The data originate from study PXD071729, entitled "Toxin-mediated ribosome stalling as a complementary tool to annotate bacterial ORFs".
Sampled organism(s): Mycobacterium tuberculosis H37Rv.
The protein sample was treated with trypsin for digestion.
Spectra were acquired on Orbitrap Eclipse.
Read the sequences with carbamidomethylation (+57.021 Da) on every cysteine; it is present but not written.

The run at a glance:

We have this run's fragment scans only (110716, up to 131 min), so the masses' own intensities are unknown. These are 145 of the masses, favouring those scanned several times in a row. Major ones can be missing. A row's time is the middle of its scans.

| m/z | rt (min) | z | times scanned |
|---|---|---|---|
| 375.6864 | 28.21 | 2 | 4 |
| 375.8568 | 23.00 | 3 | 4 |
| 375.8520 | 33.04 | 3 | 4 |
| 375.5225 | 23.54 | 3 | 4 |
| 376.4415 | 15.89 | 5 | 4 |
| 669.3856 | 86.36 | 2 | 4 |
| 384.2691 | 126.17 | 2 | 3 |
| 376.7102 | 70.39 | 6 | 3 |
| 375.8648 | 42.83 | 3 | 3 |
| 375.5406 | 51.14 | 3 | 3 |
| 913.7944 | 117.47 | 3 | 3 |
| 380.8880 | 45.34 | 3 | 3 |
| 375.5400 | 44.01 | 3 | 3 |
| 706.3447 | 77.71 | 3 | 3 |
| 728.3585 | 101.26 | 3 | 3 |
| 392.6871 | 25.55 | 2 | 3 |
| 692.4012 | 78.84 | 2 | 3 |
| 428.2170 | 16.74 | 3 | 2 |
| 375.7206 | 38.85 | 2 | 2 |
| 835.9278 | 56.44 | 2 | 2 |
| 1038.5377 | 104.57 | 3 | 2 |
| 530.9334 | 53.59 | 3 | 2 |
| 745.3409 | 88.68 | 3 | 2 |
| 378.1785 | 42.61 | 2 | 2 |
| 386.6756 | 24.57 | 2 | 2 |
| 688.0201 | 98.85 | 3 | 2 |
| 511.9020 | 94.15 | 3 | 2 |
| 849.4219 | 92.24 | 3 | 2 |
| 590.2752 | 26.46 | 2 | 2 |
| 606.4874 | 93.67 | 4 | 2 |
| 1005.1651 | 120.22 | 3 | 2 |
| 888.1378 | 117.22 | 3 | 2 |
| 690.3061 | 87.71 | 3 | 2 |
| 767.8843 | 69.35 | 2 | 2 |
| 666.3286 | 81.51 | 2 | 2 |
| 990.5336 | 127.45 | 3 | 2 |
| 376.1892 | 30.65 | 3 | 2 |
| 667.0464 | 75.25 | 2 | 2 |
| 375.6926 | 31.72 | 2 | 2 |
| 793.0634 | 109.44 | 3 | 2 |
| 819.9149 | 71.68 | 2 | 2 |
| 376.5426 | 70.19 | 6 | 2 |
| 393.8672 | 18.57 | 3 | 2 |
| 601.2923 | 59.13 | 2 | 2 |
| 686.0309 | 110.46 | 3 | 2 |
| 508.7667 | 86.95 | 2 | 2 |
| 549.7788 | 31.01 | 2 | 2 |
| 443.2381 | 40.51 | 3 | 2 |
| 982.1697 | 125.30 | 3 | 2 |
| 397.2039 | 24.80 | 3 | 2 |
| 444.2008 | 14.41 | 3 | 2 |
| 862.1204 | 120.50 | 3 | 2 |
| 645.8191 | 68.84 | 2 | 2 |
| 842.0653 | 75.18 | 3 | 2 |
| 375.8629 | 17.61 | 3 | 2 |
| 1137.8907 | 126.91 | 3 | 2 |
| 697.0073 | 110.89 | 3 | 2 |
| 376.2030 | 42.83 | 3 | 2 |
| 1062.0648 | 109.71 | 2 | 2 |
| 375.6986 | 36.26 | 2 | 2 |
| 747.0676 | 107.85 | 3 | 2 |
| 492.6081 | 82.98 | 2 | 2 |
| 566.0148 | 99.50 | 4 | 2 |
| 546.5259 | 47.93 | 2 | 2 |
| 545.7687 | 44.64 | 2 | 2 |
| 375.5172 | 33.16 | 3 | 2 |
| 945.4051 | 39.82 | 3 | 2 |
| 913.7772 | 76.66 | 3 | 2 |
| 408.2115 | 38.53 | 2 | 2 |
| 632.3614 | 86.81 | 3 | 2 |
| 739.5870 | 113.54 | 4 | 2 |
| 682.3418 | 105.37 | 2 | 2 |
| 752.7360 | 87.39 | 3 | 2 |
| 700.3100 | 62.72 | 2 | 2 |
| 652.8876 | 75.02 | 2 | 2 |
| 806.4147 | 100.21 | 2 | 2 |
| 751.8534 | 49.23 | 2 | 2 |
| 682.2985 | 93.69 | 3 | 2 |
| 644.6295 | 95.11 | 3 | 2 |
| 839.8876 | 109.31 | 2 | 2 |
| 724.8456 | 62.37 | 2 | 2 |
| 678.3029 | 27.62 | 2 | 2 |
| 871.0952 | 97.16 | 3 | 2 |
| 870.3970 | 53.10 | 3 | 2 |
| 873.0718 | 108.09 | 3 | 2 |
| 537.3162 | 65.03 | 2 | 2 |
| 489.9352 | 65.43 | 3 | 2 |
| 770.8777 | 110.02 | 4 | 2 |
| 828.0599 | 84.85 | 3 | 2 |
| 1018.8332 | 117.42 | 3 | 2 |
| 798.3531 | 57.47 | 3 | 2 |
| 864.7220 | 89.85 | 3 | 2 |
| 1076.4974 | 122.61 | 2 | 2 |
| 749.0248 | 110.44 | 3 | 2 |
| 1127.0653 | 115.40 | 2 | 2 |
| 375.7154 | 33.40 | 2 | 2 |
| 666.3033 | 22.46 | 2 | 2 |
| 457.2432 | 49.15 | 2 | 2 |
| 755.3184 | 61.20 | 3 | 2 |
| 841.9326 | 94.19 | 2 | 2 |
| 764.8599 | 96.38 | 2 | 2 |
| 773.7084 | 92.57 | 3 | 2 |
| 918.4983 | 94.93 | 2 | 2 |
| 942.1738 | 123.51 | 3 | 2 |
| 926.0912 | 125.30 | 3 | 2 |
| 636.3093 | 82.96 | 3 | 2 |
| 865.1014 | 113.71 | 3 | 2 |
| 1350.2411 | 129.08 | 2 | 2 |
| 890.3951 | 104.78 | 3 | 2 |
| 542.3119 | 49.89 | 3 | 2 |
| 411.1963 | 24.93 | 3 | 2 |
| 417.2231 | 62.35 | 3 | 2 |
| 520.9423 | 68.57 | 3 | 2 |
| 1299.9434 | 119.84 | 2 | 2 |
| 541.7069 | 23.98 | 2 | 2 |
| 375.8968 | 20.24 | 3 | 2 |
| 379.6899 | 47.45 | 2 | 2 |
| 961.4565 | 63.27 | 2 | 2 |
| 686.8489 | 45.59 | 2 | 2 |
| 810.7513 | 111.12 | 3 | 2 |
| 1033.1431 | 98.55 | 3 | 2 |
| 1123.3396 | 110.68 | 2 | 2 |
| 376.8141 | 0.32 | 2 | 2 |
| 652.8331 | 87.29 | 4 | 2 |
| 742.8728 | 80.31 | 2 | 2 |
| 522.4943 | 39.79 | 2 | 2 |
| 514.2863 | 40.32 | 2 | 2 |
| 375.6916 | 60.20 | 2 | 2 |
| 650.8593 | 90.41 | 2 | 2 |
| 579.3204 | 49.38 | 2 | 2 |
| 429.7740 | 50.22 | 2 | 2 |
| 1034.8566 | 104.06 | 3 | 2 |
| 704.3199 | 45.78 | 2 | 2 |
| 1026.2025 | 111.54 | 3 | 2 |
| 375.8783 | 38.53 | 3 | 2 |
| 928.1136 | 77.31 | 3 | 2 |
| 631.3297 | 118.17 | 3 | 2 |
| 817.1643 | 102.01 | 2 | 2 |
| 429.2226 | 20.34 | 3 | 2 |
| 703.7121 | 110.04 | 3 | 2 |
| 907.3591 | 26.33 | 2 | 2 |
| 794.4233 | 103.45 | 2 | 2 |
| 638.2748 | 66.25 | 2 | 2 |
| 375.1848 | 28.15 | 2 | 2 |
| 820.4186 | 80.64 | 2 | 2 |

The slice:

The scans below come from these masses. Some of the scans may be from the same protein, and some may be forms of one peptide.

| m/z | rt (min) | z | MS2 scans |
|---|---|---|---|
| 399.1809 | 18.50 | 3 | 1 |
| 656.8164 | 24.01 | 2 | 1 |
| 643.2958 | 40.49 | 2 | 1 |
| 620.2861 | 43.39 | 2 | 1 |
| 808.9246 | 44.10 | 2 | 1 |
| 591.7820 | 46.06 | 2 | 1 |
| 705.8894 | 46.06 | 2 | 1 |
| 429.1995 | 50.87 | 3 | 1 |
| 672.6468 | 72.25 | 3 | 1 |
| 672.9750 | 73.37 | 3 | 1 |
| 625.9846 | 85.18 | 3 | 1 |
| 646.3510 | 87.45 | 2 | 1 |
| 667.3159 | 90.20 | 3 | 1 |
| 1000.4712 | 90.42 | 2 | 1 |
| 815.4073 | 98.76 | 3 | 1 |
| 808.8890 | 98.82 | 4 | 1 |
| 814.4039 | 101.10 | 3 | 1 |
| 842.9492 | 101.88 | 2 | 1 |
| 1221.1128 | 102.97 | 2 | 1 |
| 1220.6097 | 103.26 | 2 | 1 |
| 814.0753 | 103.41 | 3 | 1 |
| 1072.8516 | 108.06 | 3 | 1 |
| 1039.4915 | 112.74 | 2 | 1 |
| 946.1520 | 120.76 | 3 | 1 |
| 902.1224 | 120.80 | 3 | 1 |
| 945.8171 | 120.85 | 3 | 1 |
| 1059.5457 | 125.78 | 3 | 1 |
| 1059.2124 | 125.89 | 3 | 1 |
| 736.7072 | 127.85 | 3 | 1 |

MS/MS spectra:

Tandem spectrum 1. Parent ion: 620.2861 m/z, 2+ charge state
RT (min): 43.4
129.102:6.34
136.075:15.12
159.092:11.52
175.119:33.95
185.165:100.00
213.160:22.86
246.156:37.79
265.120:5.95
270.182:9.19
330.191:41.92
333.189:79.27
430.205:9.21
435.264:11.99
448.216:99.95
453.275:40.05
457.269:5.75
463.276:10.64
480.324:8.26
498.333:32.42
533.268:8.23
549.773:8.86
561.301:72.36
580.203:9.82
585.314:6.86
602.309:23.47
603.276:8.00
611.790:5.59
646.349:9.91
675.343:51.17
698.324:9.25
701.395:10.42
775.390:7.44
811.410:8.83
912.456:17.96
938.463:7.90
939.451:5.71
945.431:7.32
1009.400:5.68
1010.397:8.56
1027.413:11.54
Possible peptides: unassigned

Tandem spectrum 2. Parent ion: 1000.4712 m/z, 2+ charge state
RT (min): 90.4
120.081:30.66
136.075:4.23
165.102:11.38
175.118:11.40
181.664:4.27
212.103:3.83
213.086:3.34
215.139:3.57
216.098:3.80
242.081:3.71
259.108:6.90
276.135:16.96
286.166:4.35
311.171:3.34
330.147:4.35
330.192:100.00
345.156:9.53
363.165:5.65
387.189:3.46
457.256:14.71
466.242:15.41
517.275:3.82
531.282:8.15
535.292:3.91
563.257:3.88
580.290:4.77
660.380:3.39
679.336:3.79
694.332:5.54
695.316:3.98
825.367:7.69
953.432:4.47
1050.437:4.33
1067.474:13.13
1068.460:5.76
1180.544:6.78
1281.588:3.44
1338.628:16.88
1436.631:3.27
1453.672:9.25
Possible peptides:
  FQSALDGTLNQMNNGSFR, probability 0.99
Source protein: ESX-1 secretion-associated protein EspL (espL, P9WJB9)
Marked peaks:
mz,ion
120.081,F immonium
175.118,y1
215.139,int TL
216.098,int QS
259.108,b2-NH3
276.135,b2
345.156,b3-H2O
363.165,b3
387.189,int SALD
466.242,y4
563.257,y5-NH3
580.290,y5
694.332,y6
825.367,y7
953.432,y8
1050.437,y9-NH3
1067.474,y9
1180.544,y10
1281.588,y11
1338.628,y12
1436.631,y13-NH3
1453.672,y13

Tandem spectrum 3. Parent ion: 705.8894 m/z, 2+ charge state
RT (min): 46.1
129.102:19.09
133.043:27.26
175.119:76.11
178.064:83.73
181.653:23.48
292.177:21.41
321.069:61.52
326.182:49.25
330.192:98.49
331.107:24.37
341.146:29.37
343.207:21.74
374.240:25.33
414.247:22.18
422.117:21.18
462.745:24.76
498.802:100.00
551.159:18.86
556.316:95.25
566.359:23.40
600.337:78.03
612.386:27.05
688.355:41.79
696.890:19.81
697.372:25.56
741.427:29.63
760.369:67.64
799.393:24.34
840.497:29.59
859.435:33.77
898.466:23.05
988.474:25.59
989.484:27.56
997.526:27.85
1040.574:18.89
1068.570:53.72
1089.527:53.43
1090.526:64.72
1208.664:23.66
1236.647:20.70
Possible peptides:
  VAEDRVEVVAPAR, probability 0.99
Source protein: GTP cyclohydrolase 1 type 2 homolog (Rv2230c, P9WFM1)
Marked peaks:
mz,ion
175.119,y1
326.182,y3-NH3
343.207,y3
414.247,y4
498.802,y9(2+)
556.316,y10(2+)
612.386,y6
696.890,prec-H2O(2+)
697.372,prec-NH3(2+)
741.427,y7
799.393,b7
840.497,y8
898.466,b8
997.526,b9
1040.574,a10
1068.570,b10
1208.664,a12
1236.647,b12
Looks chimeric with: CCTEVCPENIK/2 at m/z 705.30, with b2 321.069, y3 374.240, b3 422.117, b4 551.159, y5 600.337, y6 760.369, y7 859.435, y8 988.474, y9 1089.527

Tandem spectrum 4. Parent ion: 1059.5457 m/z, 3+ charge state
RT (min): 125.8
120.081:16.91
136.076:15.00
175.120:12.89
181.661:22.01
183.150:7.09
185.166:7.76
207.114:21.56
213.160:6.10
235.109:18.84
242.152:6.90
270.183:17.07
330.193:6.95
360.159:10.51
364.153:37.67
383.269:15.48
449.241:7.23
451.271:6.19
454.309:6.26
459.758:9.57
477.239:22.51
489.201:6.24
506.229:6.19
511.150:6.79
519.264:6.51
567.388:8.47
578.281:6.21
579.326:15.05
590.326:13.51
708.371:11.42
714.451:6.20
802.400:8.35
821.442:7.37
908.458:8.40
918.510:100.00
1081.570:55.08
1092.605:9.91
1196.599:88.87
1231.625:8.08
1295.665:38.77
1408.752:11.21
Possible peptides:
  AYEILTESLQTLGGSGFLVDYPLEQYIR isolated at M+1, probability 0.99
Source protein: Broad-specificity linear acyl-CoA dehydrogenase FadE5 (fadE15, O53158)
Marked peaks:
mz,ion
120.081,F immonium
136.076,Y immonium
175.120,y1
185.166,int LV-CO
207.114,a2
213.160,int LV
235.109,b2
242.152,int LQ
364.153,b3
449.241,a4
451.271,y3
459.758,y7(2+)
477.239,b4
579.326,y4
590.326,b5
708.371,y5
802.400,b7-H2O
821.442,y6
918.510,y7
1081.570,y8
1196.599,y9
1231.625,b11-H2O
1295.665,y10
1408.752,y11

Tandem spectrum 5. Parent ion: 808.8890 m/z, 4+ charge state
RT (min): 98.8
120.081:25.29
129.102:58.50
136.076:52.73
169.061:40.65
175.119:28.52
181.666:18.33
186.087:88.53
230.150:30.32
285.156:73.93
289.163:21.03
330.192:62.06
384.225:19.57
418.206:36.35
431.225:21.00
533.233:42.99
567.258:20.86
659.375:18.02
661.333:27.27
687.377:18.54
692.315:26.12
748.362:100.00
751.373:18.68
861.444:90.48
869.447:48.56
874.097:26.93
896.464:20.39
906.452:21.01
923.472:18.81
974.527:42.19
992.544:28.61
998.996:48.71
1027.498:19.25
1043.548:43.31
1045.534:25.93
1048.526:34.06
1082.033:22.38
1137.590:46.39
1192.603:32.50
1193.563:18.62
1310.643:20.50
Possible peptides:
  VNEALHNAQAAASAYNDAAGEQLTAALSAM(+15.99)SR, probability 0.60
Source protein: ESX-1 secretion-associated protein EspL (espL, P9WJB9), if the peptide is right
Marked peaks:
mz,ion
136.076,Y immonium
175.119,y1
567.258,y5
687.377,y7-CH4SO
751.373,y7
906.452,y9-NH3
923.472,y9
1048.526,b10
Looks chimeric with: GQVVTKPGTTTPHTEFEGQVYILSKDEGGR/4 at m/z 808.66, with b2 186.087, b3 285.156, y3 289.163, b4 384.225, y4 418.206, y5 533.233, y6 661.333, y7 748.362, y8 861.444, y9 974.527, y10 1137.590

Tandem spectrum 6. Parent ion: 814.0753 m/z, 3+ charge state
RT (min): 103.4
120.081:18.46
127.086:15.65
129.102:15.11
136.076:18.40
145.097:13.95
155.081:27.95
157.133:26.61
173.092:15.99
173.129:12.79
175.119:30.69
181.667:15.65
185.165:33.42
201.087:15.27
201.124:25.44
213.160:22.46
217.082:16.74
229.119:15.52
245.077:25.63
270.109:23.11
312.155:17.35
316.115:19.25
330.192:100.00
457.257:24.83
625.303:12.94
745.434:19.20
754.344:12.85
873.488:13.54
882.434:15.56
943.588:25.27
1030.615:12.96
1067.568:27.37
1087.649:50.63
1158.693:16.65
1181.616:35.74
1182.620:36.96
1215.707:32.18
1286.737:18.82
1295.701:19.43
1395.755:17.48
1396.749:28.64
Possible peptides:
  ATDEAETVEVTINGHQWLTGLR, probability 0.90
Source protein: ESX-1 secretion-associated protein EspL (espL, P9WJB9)
Marked peaks:
mz,ion
145.097,a2
155.081,b2-H2O
173.092,b2
175.119,y1
270.109,b3-H2O
316.115,int DEA
745.434,y6
873.488,y7
1067.568,y9
1181.616,y10
1182.620,y10 iso1
1395.755,y12
1396.749,y12 iso1
Looks chimeric with: VLEAGAGSGALTLSLLR/2 at m/z 814.47, with b2 213.160, y9 943.588, y11 1087.649, y13 1215.707, y14 1286.737

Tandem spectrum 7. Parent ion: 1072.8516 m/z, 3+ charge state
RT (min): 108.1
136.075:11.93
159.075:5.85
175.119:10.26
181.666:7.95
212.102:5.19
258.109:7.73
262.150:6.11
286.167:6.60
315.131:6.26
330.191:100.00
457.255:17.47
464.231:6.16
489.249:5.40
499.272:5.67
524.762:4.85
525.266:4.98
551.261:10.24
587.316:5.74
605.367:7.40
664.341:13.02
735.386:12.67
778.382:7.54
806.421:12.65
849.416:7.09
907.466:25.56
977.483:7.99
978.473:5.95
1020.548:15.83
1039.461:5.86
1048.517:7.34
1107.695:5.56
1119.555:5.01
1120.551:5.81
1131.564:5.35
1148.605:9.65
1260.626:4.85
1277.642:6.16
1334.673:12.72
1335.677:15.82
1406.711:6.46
Possible peptides:
  VNEALHNAQAAASAYNDAAGEQLTAALSAMSR, probability 0.99
Source protein: ESX-1 secretion-associated protein EspL (espL, P9WJB9)
Marked peaks:
mz,ion
136.075,Y immonium
159.075,int AS
175.119,y1
258.109,int EQ
262.150,y2
315.131,int NEA
464.231,y4
489.249,b9(2+)
524.762,b10(2+)
525.266,b10(2+) iso1
551.261,y5
664.341,b6
735.386,y7
778.382,b7
806.421,y8
849.416,b8
907.466,y9
977.483,b9
1020.548,y10
1048.517,b10
1119.555,b11
1120.551,y23(2+)
1131.564,y11-NH3
1148.605,y11
1260.626,y12-NH3
1277.642,b13
1334.673,y13
1335.677,y13 iso1

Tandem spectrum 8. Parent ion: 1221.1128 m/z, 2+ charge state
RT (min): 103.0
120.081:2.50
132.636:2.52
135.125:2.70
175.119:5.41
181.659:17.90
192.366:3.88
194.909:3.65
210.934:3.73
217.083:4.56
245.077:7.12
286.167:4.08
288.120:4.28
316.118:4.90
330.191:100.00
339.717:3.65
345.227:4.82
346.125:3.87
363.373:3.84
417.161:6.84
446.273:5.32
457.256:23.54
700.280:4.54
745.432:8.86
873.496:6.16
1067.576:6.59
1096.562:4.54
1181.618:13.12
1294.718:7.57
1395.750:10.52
Possible peptides:
  ATDEAETVEVTINGHQWLTGLR isolated at M+1, probability 0.99
Source protein: ESX-1 secretion-associated protein EspL (espL, P9WJB9)
Marked peaks:
mz,ion
175.119,y1
288.120,b3
345.227,y3
346.125,int TDE
417.161,b4
446.273,y4
700.280,b7-H2O
745.432,y6
873.496,y7
1067.576,y9
1181.618,y10
1395.750,y12

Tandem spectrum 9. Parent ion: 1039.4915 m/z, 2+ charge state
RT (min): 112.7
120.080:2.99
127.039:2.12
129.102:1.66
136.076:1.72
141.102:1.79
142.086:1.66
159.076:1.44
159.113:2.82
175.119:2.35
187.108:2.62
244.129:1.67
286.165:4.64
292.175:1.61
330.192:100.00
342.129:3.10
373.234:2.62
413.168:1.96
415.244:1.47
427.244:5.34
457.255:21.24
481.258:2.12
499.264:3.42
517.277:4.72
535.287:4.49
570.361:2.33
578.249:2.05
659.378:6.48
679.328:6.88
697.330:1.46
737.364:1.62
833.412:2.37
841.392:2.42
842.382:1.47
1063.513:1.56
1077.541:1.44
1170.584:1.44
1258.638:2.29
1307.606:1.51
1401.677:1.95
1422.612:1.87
Possible peptides:
  SVIENIDDDIMRVPEDAF, probability 0.90
Source protein: Broad-specificity linear acyl-CoA dehydrogenase FadE5 (fadE15, O53158)
Marked peaks:
mz,ion
120.080,F immonium
159.113,a2
187.108,b2
578.249,y5
833.412,y7
1077.541,y9
1307.606,y11
1401.677,b12
1422.612,y12

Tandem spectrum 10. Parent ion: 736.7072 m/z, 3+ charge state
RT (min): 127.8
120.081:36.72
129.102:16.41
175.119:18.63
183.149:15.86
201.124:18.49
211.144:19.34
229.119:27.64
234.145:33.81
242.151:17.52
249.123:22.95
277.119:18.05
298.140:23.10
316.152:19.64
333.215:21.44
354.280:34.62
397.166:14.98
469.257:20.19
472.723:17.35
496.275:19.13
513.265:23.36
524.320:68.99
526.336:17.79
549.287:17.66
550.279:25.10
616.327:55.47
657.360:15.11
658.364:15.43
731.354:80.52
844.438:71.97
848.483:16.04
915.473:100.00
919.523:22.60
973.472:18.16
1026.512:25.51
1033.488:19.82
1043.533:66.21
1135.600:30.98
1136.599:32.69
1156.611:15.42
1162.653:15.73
Possible peptides:
  IDSLYEGTTAIQALDFFFR isolated at M+1, probability 0.99
Source protein: Broad-specificity linear acyl-CoA dehydrogenase FadE5 (fadE15, O53158)
Marked peaks:
mz,ion
120.081,F immonium
175.119,y1
201.124,a2
229.119,b2
242.151,int IQ
298.140,b3-H2O
316.152,b3
469.257,y3
513.265,y8-H2O(2+)
616.327,y4
731.354,y5
844.438,y6
915.473,y7
1026.512,y8-NH3
1033.488,b10-H2O
1043.533,y8
1156.611,y9

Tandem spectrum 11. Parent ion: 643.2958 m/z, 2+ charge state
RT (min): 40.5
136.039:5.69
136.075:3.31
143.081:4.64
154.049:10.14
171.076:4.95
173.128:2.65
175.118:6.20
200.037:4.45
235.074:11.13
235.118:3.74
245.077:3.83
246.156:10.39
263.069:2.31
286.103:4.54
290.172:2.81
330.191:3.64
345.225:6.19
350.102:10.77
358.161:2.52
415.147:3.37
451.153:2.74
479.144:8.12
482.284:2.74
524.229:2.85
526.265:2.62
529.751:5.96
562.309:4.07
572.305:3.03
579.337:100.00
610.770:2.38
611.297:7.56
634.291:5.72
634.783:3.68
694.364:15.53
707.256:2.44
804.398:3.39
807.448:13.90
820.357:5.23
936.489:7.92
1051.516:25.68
Possible peptides:
  SM(+15.99)DELDPHVAR, probability 0.99
Source protein: ESX-1 secretion-associated protein EspL (espL, P9WJB9)
Marked peaks:
mz,ion
171.076,b2-CH4SO
175.118,y1
235.074,b2
235.118,int PH
245.077,int DE
246.156,y2
263.069,int M(+15.99)D
286.103,b3-CH4SO
290.172,y5(2+)
345.225,y3
350.102,b3
358.161,int DEL
415.147,b4-CH4SO
451.153,a4
479.144,b4
482.284,y4
526.265,y9(2+)
562.309,y5-NH3
579.337,y5
611.297,prec-CH4SO(2+)
634.291,prec-H2O(2+)
634.783,prec-NH3(2+)
694.364,y6
707.256,b6
807.448,y7
936.489,y8
1051.516,y9

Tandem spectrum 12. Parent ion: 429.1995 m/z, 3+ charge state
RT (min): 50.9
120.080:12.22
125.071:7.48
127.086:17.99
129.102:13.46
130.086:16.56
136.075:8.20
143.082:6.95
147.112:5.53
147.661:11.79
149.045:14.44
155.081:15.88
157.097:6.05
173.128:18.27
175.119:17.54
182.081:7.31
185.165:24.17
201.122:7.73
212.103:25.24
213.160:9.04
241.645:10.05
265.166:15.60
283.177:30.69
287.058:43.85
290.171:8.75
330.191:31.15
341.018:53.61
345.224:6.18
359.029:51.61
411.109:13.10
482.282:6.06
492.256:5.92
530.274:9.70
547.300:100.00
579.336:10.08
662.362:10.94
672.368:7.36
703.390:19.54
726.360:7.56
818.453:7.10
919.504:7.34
Same neutral mass as scan 11, in a different charge state, but 10 min later. Recurring here: that scan's y1, y3, y4, y5 and y5(2+).
Possible peptides:
  SM(+15.99)DELDPHVAR, probability 0.90
Source protein: ESX-1 secretion-associated protein EspL (espL, P9WJB9)
Marked peaks:
mz,ion
175.119,y1
241.645,y4(2+)
290.171,y5(2+)
345.224,y3
482.282,y4
579.336,y5

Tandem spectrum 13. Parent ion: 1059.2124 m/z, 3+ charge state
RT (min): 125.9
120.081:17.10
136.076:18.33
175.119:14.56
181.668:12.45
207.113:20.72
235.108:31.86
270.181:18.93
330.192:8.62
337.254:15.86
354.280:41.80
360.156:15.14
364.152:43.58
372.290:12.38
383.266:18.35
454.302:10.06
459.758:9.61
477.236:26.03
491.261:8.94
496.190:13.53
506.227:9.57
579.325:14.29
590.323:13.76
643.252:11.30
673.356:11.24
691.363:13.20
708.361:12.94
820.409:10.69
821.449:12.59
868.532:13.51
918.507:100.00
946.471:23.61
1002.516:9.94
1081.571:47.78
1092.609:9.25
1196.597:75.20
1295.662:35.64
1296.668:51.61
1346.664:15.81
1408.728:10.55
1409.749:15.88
Possible peptides:
  AYEILTESLQTLGGSGFLVDYPLEQYIR, probability 0.99
Source protein: Broad-specificity linear acyl-CoA dehydrogenase FadE5 (fadE15, O53158)
Marked peaks:
mz,ion
120.081,F immonium
136.076,Y immonium
175.119,y1
207.113,a2
235.108,b2
364.152,b3
459.758,y7(2+)
477.236,b4
579.325,y4
590.323,b5
673.356,b6-H2O
691.363,b6
708.361,y5
820.409,b7
821.449,y6
918.507,y7
1002.516,b9-H2O
1081.571,y8
1196.597,y9
1295.662,y10
1296.668,y10 iso1
1408.728,y11

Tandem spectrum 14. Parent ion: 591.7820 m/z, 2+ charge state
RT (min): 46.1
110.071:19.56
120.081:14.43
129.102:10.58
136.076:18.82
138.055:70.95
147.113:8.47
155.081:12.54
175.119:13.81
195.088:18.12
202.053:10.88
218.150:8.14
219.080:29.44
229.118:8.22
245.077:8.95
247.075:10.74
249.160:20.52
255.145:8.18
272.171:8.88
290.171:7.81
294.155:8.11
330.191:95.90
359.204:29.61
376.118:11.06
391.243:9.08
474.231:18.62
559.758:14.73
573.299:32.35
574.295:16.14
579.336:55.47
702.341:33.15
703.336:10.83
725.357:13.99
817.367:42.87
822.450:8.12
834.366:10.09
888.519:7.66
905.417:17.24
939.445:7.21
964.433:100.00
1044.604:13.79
Compared with scan 12, this peptide measures about 103.03 Da lighter. Recurring here: that scan's y1, y5 and y5(2+).
Possible peptides:
  MDELDPHVAR, probability 0.90
Source protein: ESX-1 secretion-associated protein EspL (espL, P9WJB9)
Marked peaks:
mz,ion
110.071,H immonium
175.119,y1
219.080,a2
247.075,b2
290.171,y5(2+)
376.118,b3
579.336,y5

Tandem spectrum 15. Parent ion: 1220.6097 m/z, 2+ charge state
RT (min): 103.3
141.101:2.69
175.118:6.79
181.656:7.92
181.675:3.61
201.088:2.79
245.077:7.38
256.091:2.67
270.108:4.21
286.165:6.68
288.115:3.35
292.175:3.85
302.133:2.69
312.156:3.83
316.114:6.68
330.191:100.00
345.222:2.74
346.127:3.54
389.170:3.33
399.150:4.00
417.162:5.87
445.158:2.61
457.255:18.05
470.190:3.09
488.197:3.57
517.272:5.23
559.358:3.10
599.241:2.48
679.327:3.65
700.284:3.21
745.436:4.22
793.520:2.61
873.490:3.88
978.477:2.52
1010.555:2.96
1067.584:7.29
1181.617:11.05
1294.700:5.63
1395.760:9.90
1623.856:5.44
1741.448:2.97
Same neutral mass as scan 6, at another charge and at about the same time. Recurring here: that scan's y1, y6, y7, y9, y10 and y12.
Possible peptides:
  ATDEAETVEVTINGHQWLTGLR, probability 0.99
Source protein: ESX-1 secretion-associated protein EspL (espL, P9WJB9)
Marked peaks:
mz,ion
175.118,y1
270.108,b3-H2O
288.115,b3
302.133,int AET
316.114,int DEA
345.222,y3
346.127,int TDE
389.170,a4
399.150,b4-H2O
417.162,b4
445.158,int DEAE
470.190,b5-H2O
488.197,b5
559.358,y5
599.241,b6-H2O
700.284,b7-H2O
745.436,y6
873.490,y7
1010.555,y8
1067.584,y9
1181.617,y10
1294.700,y11
1395.760,y12
1623.856,y14

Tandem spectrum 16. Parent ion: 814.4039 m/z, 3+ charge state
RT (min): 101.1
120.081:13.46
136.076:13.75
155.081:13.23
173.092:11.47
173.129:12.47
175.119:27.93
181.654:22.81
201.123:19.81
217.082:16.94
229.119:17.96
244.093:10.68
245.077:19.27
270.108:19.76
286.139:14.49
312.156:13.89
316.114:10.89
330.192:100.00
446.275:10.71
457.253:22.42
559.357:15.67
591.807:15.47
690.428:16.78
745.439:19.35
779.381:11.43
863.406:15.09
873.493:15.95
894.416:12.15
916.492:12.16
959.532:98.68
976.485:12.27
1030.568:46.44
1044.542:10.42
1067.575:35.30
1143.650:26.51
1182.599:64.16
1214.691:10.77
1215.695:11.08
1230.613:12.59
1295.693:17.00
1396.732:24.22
Against scan 15, this peptide measures about 0.99 Da heavier. Shared peaks include scan 15's y1, y5, y6, y7 and y9. Shifted by that mass: scan 15's y10 to 1182.599, y11 to 1295.693, y12 to 1396.732.
Possible peptides:
  ATDEAETVEVTIN(+0.98)GHQWLTGLR, probability 0.90
Source protein: ESX-1 secretion-associated protein EspL (espL, P9WJB9)
Marked peaks:
mz,ion
155.081,b2-H2O
173.092,b2
175.119,y1
270.108,b3-H2O
286.139,int IN(+0.98)G
316.114,int DEA
446.275,y4
559.357,y5
591.807,y10(2+)
745.439,y6
873.493,y7
1067.575,y9
1182.599,y10
1295.693,y11
1396.732,y12

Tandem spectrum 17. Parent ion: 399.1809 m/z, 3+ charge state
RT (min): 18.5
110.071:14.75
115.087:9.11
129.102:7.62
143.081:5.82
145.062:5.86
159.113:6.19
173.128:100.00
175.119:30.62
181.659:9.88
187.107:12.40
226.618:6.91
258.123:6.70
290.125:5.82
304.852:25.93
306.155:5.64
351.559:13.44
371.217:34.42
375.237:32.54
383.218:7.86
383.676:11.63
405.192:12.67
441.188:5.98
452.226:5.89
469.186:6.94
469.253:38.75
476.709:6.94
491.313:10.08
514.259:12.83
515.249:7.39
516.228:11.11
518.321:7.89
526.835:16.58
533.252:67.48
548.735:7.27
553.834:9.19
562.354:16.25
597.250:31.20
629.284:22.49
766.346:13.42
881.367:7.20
Possible peptides:
  VSGADHDMAHR, probability 0.99
Source protein: Broad-specificity linear acyl-CoA dehydrogenase FadE5 (fadE15, O53158)
Marked peaks:
mz,ion
110.071,H immonium
159.113,a2
175.119,y1
187.107,b2
383.218,y3
383.676,y6(2+)
441.188,y7(2+)
476.709,y8(2+)
514.259,y4
548.735,y10(2+)
629.284,y5
766.346,y6
881.367,y7

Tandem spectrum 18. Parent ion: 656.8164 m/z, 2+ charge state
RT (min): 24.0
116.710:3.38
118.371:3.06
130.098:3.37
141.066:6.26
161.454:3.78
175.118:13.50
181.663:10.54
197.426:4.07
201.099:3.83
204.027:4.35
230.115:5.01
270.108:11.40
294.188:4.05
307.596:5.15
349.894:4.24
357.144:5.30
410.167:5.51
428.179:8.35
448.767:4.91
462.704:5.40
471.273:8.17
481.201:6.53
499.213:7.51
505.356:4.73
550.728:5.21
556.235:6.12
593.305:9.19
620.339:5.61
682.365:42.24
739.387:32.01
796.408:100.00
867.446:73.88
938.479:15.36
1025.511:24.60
Possible peptides:
  GTESAAGGPGGPAQR, probability 0.99
Source protein: Conserved protein (Rv2510c, I6Y0X6)
Marked peaks:
mz,ion
141.066,b2-H2O
175.118,y1
230.115,int SAA
270.108,b3-H2O
357.144,b4-H2O
428.179,b5-H2O
471.273,y4
499.213,b6-H2O
556.235,b7-H2O
682.365,y7
739.387,y8
796.408,y9
867.446,y10
938.479,y11
1025.511,y12

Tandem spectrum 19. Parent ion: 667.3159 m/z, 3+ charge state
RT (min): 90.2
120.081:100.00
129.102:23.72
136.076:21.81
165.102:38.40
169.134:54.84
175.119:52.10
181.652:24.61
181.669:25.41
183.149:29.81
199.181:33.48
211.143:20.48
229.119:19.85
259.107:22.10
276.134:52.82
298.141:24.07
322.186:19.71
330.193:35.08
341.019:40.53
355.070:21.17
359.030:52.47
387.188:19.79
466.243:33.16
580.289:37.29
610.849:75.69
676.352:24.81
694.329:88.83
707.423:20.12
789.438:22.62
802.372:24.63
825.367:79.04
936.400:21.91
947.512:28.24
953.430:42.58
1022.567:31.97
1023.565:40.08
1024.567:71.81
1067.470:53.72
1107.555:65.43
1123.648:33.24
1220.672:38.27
The same neutral mass as scan 2, in a different charge state and at about the same time. Recurring here: that scan's b2, y1, y4, y5, y6, y7, y8 and y9.
Possible peptides:
  FQSALDGTLNQMNNGSFR, probability 0.99
Source protein: ESX-1 secretion-associated protein EspL (espL, P9WJB9)
Marked peaks:
mz,ion
120.081,F immonium
175.119,y1
229.119,int LD
259.107,b2-NH3
276.134,b2
322.186,y2
387.188,int SALD
466.243,y4
580.289,y5
694.329,y6
802.372,b8-H2O
825.367,y7
936.400,y8-NH3
953.430,y8
1067.470,y9

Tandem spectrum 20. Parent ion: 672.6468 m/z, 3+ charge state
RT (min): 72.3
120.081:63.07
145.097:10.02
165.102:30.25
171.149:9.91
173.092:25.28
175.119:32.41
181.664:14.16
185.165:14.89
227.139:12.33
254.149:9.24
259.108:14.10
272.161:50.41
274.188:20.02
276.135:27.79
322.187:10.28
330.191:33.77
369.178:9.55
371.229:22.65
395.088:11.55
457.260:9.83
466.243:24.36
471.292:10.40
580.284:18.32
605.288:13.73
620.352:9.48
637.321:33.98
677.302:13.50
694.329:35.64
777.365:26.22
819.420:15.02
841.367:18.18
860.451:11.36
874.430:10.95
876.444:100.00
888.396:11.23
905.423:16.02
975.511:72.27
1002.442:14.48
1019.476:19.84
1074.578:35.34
Compared with scan 2, this peptide measures about 15.99 Da heavier. Recurring here: that scan's b2, y1, y4, y5 and y6. Moved by the same mass: that scan's y7 to 841.367.
Possible peptides:
  FQSALDGTLNQM(+15.99)NNGSFR, probability 0.90
Source protein: ESX-1 secretion-associated protein EspL (espL, P9WJB9)
Marked peaks:
mz,ion
120.081,F immonium
175.119,y1
254.149,int SAL-H2O
259.108,b2-NH3
272.161,int SAL
276.135,b2
322.187,y2
466.243,y4
580.284,y5
677.302,y6-NH3
694.329,y6
777.365,y7-CH4SO
841.367,y7
905.423,y8-CH4SO

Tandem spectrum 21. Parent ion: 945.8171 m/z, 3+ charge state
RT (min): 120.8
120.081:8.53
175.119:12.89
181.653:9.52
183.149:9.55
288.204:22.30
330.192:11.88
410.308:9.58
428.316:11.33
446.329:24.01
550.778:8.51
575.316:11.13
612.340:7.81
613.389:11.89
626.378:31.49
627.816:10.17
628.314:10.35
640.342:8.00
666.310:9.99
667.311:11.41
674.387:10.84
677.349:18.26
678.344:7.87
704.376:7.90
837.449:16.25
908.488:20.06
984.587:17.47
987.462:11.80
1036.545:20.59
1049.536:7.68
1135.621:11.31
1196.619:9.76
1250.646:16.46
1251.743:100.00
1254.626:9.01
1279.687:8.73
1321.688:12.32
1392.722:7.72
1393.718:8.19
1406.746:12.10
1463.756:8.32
Possible peptides:
  VAVCGGAGDSLLATVAAADVQAYVTADLR isolated at M+1, probability 0.90
Source protein: GTP cyclohydrolase 1 type 2 homolog (Rv2230c, P9WFM1)
Marked peaks:
mz,ion
175.119,y1
288.204,y2
575.316,y5
674.387,y6
837.449,y7
908.488,y8
987.462,b11
1036.545,y9
1135.621,y10
1250.646,y11
1254.626,b14-H2O
1321.688,y12
1392.722,y13
1393.718,y13 iso1
1463.756,y14

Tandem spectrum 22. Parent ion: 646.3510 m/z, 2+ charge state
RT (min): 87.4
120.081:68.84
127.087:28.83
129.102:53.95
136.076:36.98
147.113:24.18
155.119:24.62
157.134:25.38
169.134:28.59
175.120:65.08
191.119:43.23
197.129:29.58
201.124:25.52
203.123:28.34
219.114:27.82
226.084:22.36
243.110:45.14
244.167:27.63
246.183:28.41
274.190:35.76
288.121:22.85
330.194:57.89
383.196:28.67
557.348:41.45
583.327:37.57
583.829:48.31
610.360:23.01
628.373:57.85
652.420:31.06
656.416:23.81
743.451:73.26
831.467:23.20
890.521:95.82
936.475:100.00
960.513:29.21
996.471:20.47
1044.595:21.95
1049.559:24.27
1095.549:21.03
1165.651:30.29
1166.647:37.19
Possible peptides:
  AFLEQVEQTVK, probability 0.99
Source protein: Conserved protein (Rv2510c, I6Y0X6)
Marked peaks:
mz,ion
120.081,F immonium
129.102,y1-H2O
147.113,y1
191.119,a2
219.114,b2
246.183,y2
831.467,y7
960.513,y8

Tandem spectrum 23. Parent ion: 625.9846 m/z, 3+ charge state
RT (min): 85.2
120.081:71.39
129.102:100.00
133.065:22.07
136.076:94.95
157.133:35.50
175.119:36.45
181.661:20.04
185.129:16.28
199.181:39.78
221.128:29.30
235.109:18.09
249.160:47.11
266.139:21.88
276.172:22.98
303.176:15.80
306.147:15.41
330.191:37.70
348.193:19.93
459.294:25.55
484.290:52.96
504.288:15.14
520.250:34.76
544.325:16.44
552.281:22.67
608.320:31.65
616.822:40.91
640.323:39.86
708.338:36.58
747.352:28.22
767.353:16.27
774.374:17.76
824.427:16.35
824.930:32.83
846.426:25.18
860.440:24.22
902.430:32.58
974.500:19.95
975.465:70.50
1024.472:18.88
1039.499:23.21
Possible peptides:
  ALYLYAAAHQDDAVAQR, probability 0.99
Source protein: Broad-specificity linear acyl-CoA dehydrogenase FadE5 (fadE15, O53158)
Marked peaks:
mz,ion
136.076,Y immonium
157.133,a2
175.119,y1
185.129,b2
303.176,y2
306.147,int YAA
348.193,b3
520.250,y9(2+)
544.325,y5
708.338,y13(2+)
774.374,y7
846.426,y15(2+)
902.430,y8
974.500,b9
1039.499,y9

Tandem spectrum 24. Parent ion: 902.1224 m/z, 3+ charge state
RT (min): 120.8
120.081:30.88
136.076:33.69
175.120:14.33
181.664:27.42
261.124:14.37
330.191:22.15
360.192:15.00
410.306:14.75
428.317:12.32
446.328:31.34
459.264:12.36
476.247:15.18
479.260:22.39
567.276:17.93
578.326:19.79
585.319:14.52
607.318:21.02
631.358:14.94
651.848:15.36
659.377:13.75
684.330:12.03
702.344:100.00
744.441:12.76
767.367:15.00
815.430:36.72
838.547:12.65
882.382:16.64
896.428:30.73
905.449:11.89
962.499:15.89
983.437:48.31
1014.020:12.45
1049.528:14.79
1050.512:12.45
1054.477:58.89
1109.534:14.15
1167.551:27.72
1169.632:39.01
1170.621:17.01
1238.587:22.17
Possible peptides:
  GVGVFFCTQLPTDLPNDVLSQLGAR, probability 0.75
Source protein: Conserved protein (Rv2510c, I6Y0X6), if the peptide is right
Marked peaks:
mz,ion
120.081,F immonium
175.120,y1
585.319,y11(2+)
607.318,b6
631.358,y6
744.441,y7
767.367,b7
1049.528,y19(2+)
1109.534,b10
1169.632,y11

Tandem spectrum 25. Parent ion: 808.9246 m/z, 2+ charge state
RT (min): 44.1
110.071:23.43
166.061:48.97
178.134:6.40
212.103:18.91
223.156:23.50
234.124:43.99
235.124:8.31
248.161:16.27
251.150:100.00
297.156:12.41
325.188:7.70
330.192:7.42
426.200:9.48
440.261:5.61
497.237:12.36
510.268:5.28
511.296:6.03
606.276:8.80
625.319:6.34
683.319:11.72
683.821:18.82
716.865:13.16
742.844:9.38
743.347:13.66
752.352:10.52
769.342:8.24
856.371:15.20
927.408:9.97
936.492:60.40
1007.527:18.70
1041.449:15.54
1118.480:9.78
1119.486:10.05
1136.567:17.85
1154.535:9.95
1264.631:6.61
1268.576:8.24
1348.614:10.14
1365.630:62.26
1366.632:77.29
Possible peptides:
  LAPAQEAPAQEAPAPR, probability 0.90
Source protein: Conserved protein (Rv2510c, I6Y0X6)
Marked peaks:
mz,ion
440.261,y4
511.296,y5
716.865,y14(2+)
936.492,y9
1007.527,y10
1136.567,y11
1264.631,y12
Looks chimeric with: IHPNINASYNEDTK/2 at m/z 808.39, with y2 248.161, b2 251.150, y5 606.276, y6 769.342, y7 856.371, y8 927.408, y9 1041.449, y10 1154.535, y11 1268.576, y12 1365.630

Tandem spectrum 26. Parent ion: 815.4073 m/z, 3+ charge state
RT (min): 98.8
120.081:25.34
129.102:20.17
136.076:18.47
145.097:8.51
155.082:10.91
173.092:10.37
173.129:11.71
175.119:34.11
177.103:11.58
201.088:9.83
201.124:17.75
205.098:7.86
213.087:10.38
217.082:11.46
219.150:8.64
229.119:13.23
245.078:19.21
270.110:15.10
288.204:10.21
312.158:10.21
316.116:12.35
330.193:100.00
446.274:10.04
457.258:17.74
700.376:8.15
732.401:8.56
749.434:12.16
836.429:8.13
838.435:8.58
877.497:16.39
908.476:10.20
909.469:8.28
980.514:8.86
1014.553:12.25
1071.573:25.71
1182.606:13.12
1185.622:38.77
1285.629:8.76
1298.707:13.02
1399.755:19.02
Against scan 15, the neutral mass is about 4.00 Da heavier. Recurring here: that scan's y1. Moved by the same mass: scan 15's y6 to 749.434, y7 to 877.497, y8 to 1014.553, y9 to 1071.573, y10 to 1185.622.
Possible peptides:
  ATDEAETVEVTINGHQW(+3.99)LTGLR, probability 0.85
Source protein: ESX-1 secretion-associated protein EspL (espL, P9WJB9)
Marked peaks:
mz,ion
145.097,a2
155.082,b2-H2O
173.092,b2
175.119,y1
270.110,b3-H2O
288.204,y2
316.116,int DEA
446.274,y4
700.376,y12(2+)
732.401,y6-NH3
749.434,y6
877.497,y7
1014.553,y8
1071.573,y9
1185.622,y10
1298.707,y11
1399.755,y12

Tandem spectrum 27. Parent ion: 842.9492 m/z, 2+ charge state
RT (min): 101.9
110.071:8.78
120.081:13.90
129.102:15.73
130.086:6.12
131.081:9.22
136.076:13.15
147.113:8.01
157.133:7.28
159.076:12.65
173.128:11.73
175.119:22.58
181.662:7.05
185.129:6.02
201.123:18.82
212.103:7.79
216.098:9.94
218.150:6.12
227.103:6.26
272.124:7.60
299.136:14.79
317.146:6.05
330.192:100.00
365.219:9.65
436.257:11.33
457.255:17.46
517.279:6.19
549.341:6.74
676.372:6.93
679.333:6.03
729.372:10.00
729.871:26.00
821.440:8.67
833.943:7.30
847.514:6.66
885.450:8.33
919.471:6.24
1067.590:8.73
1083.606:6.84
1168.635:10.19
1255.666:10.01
Possible peptides:
  SAGTLSTGYLNALAFAK, probability 0.99
Source protein: Broad-specificity linear acyl-CoA dehydrogenase FadE5 (fadE15, O53158)
Marked peaks:
mz,ion
120.081,F immonium
129.102,y1-H2O
130.086,y1-NH3
131.081,a2
136.076,Y immonium
147.113,y1
159.076,b2
201.123,y2-NH3
216.098,b3
218.150,y2
299.136,b4-H2O
317.146,b4
365.219,y3
436.257,y4
549.341,y5
676.372,y13-NH3(2+)
833.943,prec-H2O(2+)
847.514,y8
1067.590,y10
1168.635,y11
1255.666,y12

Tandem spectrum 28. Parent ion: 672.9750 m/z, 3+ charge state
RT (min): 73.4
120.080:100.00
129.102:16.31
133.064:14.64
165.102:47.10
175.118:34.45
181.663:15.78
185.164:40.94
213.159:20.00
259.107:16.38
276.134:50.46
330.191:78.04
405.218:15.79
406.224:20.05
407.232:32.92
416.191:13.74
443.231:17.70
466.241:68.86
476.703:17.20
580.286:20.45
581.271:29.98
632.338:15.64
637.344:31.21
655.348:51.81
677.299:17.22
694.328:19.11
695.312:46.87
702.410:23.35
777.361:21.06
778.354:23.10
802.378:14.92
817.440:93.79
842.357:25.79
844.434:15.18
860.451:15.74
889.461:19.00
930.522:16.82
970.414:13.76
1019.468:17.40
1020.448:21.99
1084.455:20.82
Compared with scan 20, the neutral mass is about 0.98 Da heavier. Shared peaks include that scan's b2, y1 and y4. Shifted by that mass: that scan's y5 to 581.271, y6 to 695.312, y7 to 842.357.
Possible peptides:
  FQSALDGTLNQM(+15.99)NN(+0.98)GSFR, probability 0.80
  FQSALDGTLNQM(+15.99)N(+0.98)NGSFR, probability 0.05
The peaks do not settle the modification site.
Source protein: ESX-1 secretion-associated protein EspL (espL, P9WJB9)
Marked peaks for the leading candidate:
mz,ion
120.080,F immonium
175.118,y1
259.107,b2-NH3
276.134,b2
416.191,b4-H2O
466.241,y4
476.703,y8-H2O(2+)
581.271,y5
677.299,y6-H2O
695.312,y6
778.354,y7-CH4SO
802.378,b8-H2O
842.357,y7
970.414,y8
1020.448,y9-CH4SO
1084.455,y9

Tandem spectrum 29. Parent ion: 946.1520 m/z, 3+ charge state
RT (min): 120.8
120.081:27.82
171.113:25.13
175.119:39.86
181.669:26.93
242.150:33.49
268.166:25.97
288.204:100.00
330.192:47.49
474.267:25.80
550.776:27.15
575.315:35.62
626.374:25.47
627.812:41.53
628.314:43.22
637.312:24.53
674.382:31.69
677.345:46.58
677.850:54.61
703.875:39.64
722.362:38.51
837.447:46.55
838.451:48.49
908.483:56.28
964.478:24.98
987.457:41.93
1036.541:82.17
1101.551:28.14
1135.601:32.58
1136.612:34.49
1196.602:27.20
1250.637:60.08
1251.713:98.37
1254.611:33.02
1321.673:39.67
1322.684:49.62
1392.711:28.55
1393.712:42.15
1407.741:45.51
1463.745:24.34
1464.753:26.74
Possible peptides:
  VAVCGGAGDSLLATVAAADVQAYVTADLR isolated at M+2, probability 0.99
Source protein: GTP cyclohydrolase 1 type 2 homolog (Rv2230c, P9WFM1)
Marked peaks:
mz,ion
171.113,b2
175.119,y1
242.150,int VAA
288.204,y2
474.267,y4
575.315,y5
674.382,y6
837.447,y7
838.451,y7 iso1
908.483,y8
987.457,b11
1036.541,y9
1135.601,y10
1136.612,y10 iso1
1250.637,y11
1254.611,b14-H2O
1321.673,y12
1322.684,y12 iso1
1392.711,y13
1393.712,y13 iso1
1463.745,y14
1464.753,y14 iso1

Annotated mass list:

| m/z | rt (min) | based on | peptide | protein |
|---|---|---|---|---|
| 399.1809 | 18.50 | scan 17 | VSGADHDMAHR | fadE15 |
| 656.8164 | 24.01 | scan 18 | GTESAAGGPGGPAQR | Conserved protein (I6Y0X6) |
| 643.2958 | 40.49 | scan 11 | SM(+15.99)DELDPHVAR | espL |
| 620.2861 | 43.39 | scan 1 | not assigned | - |
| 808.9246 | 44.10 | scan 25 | LAPAQEAPAQEAPAPR | Conserved protein (I6Y0X6) |
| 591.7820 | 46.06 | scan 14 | MDELDPHVAR | espL |
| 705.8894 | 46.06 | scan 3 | VAEDRVEVVAPAR | Rv2230c |
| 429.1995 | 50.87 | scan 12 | SM(+15.99)DELDPHVAR | espL |
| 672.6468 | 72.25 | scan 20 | FQSALDGTLNQM(+15.99)NNGSFR | espL |
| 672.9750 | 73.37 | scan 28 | FQSALDGTLNQM(+15.99)NN(+0.98)GSFR (site uncertain) | espL |
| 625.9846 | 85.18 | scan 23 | ALYLYAAAHQDDAVAQR | fadE15 |
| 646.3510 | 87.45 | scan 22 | AFLEQVEQTVK | Conserved protein (I6Y0X6) |
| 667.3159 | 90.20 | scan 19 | FQSALDGTLNQMNNGSFR | espL |
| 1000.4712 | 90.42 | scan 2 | FQSALDGTLNQMNNGSFR | espL |
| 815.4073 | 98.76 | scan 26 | ATDEAETVEVTINGHQW(+3.99)LTGLR | espL |
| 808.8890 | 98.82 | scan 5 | VNEALHNAQAAASAYNDAAGEQLTAALSAM(+15.99)SR (uncertain) | espL, if the peptide is right |
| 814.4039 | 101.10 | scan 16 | ATDEAETVEVTIN(+0.98)GHQWLTGLR | espL |
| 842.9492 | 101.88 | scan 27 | SAGTLSTGYLNALAFAK | fadE15 |
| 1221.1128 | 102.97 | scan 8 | ATDEAETVEVTINGHQWLTGLR isolated at M+1 | espL |
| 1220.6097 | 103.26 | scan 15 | ATDEAETVEVTINGHQWLTGLR | espL |
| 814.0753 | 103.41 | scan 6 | ATDEAETVEVTINGHQWLTGLR | espL |
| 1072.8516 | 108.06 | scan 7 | VNEALHNAQAAASAYNDAAGEQLTAALSAMSR | espL |
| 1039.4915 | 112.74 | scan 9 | SVIENIDDDIMRVPEDAF | fadE15 |
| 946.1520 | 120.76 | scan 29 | VAVCGGAGDSLLATVAAADVQAYVTADLR isolated at M+2 | Rv2230c |
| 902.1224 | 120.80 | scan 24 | GVGVFFCTQLPTDLPNDVLSQLGAR (uncertain) | Conserved protein (I6Y0X6), if the peptide is right |
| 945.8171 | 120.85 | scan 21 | VAVCGGAGDSLLATVAAADVQAYVTADLR isolated at M+1 | Rv2230c |
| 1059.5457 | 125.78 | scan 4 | AYEILTESLQTLGGSGFLVDYPLEQYIR isolated at M+1 | fadE15 |
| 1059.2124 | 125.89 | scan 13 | AYEILTESLQTLGGSGFLVDYPLEQYIR | fadE15 |
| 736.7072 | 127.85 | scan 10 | IDSLYEGTTAIQALDFFFR isolated at M+1 | fadE15 |

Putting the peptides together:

- Scans 2, 6, 7, 8, 11, 12, 14, 15, 16, 19, 20, 26 and 28: 5 peptides of ESX-1 secretion-associated protein EspL (espL, P9WJB9). These scans cover residues 2-12, 20-59 and 77-108 of its 115 residues. Scan 5 may belong here too.
- Scans 3, 21 and 29: 2 peptides of GTP cyclohydrolase 1 type 2 homolog (Rv2230c, P9WFM1). These scans cover residues 196-208 and 285-313 of its 379 residues.
- Scans 4, 9, 10, 13, 17, 23 and 27: 6 peptides of Broad-specificity linear acyl-CoA dehydrogenase FadE5 (fadE15, O53158). These scans cover residues 308-324, 367-394, 411-438, 442-460 and 592-609 of its 609 residues.
- Scans 18, 22 and 25: 3 peptides of Conserved protein (Rv2510c, I6Y0X6). These scans cover residues 2-16, 309-319 and 456-471 of its 533 residues. Scan 24 may belong here too.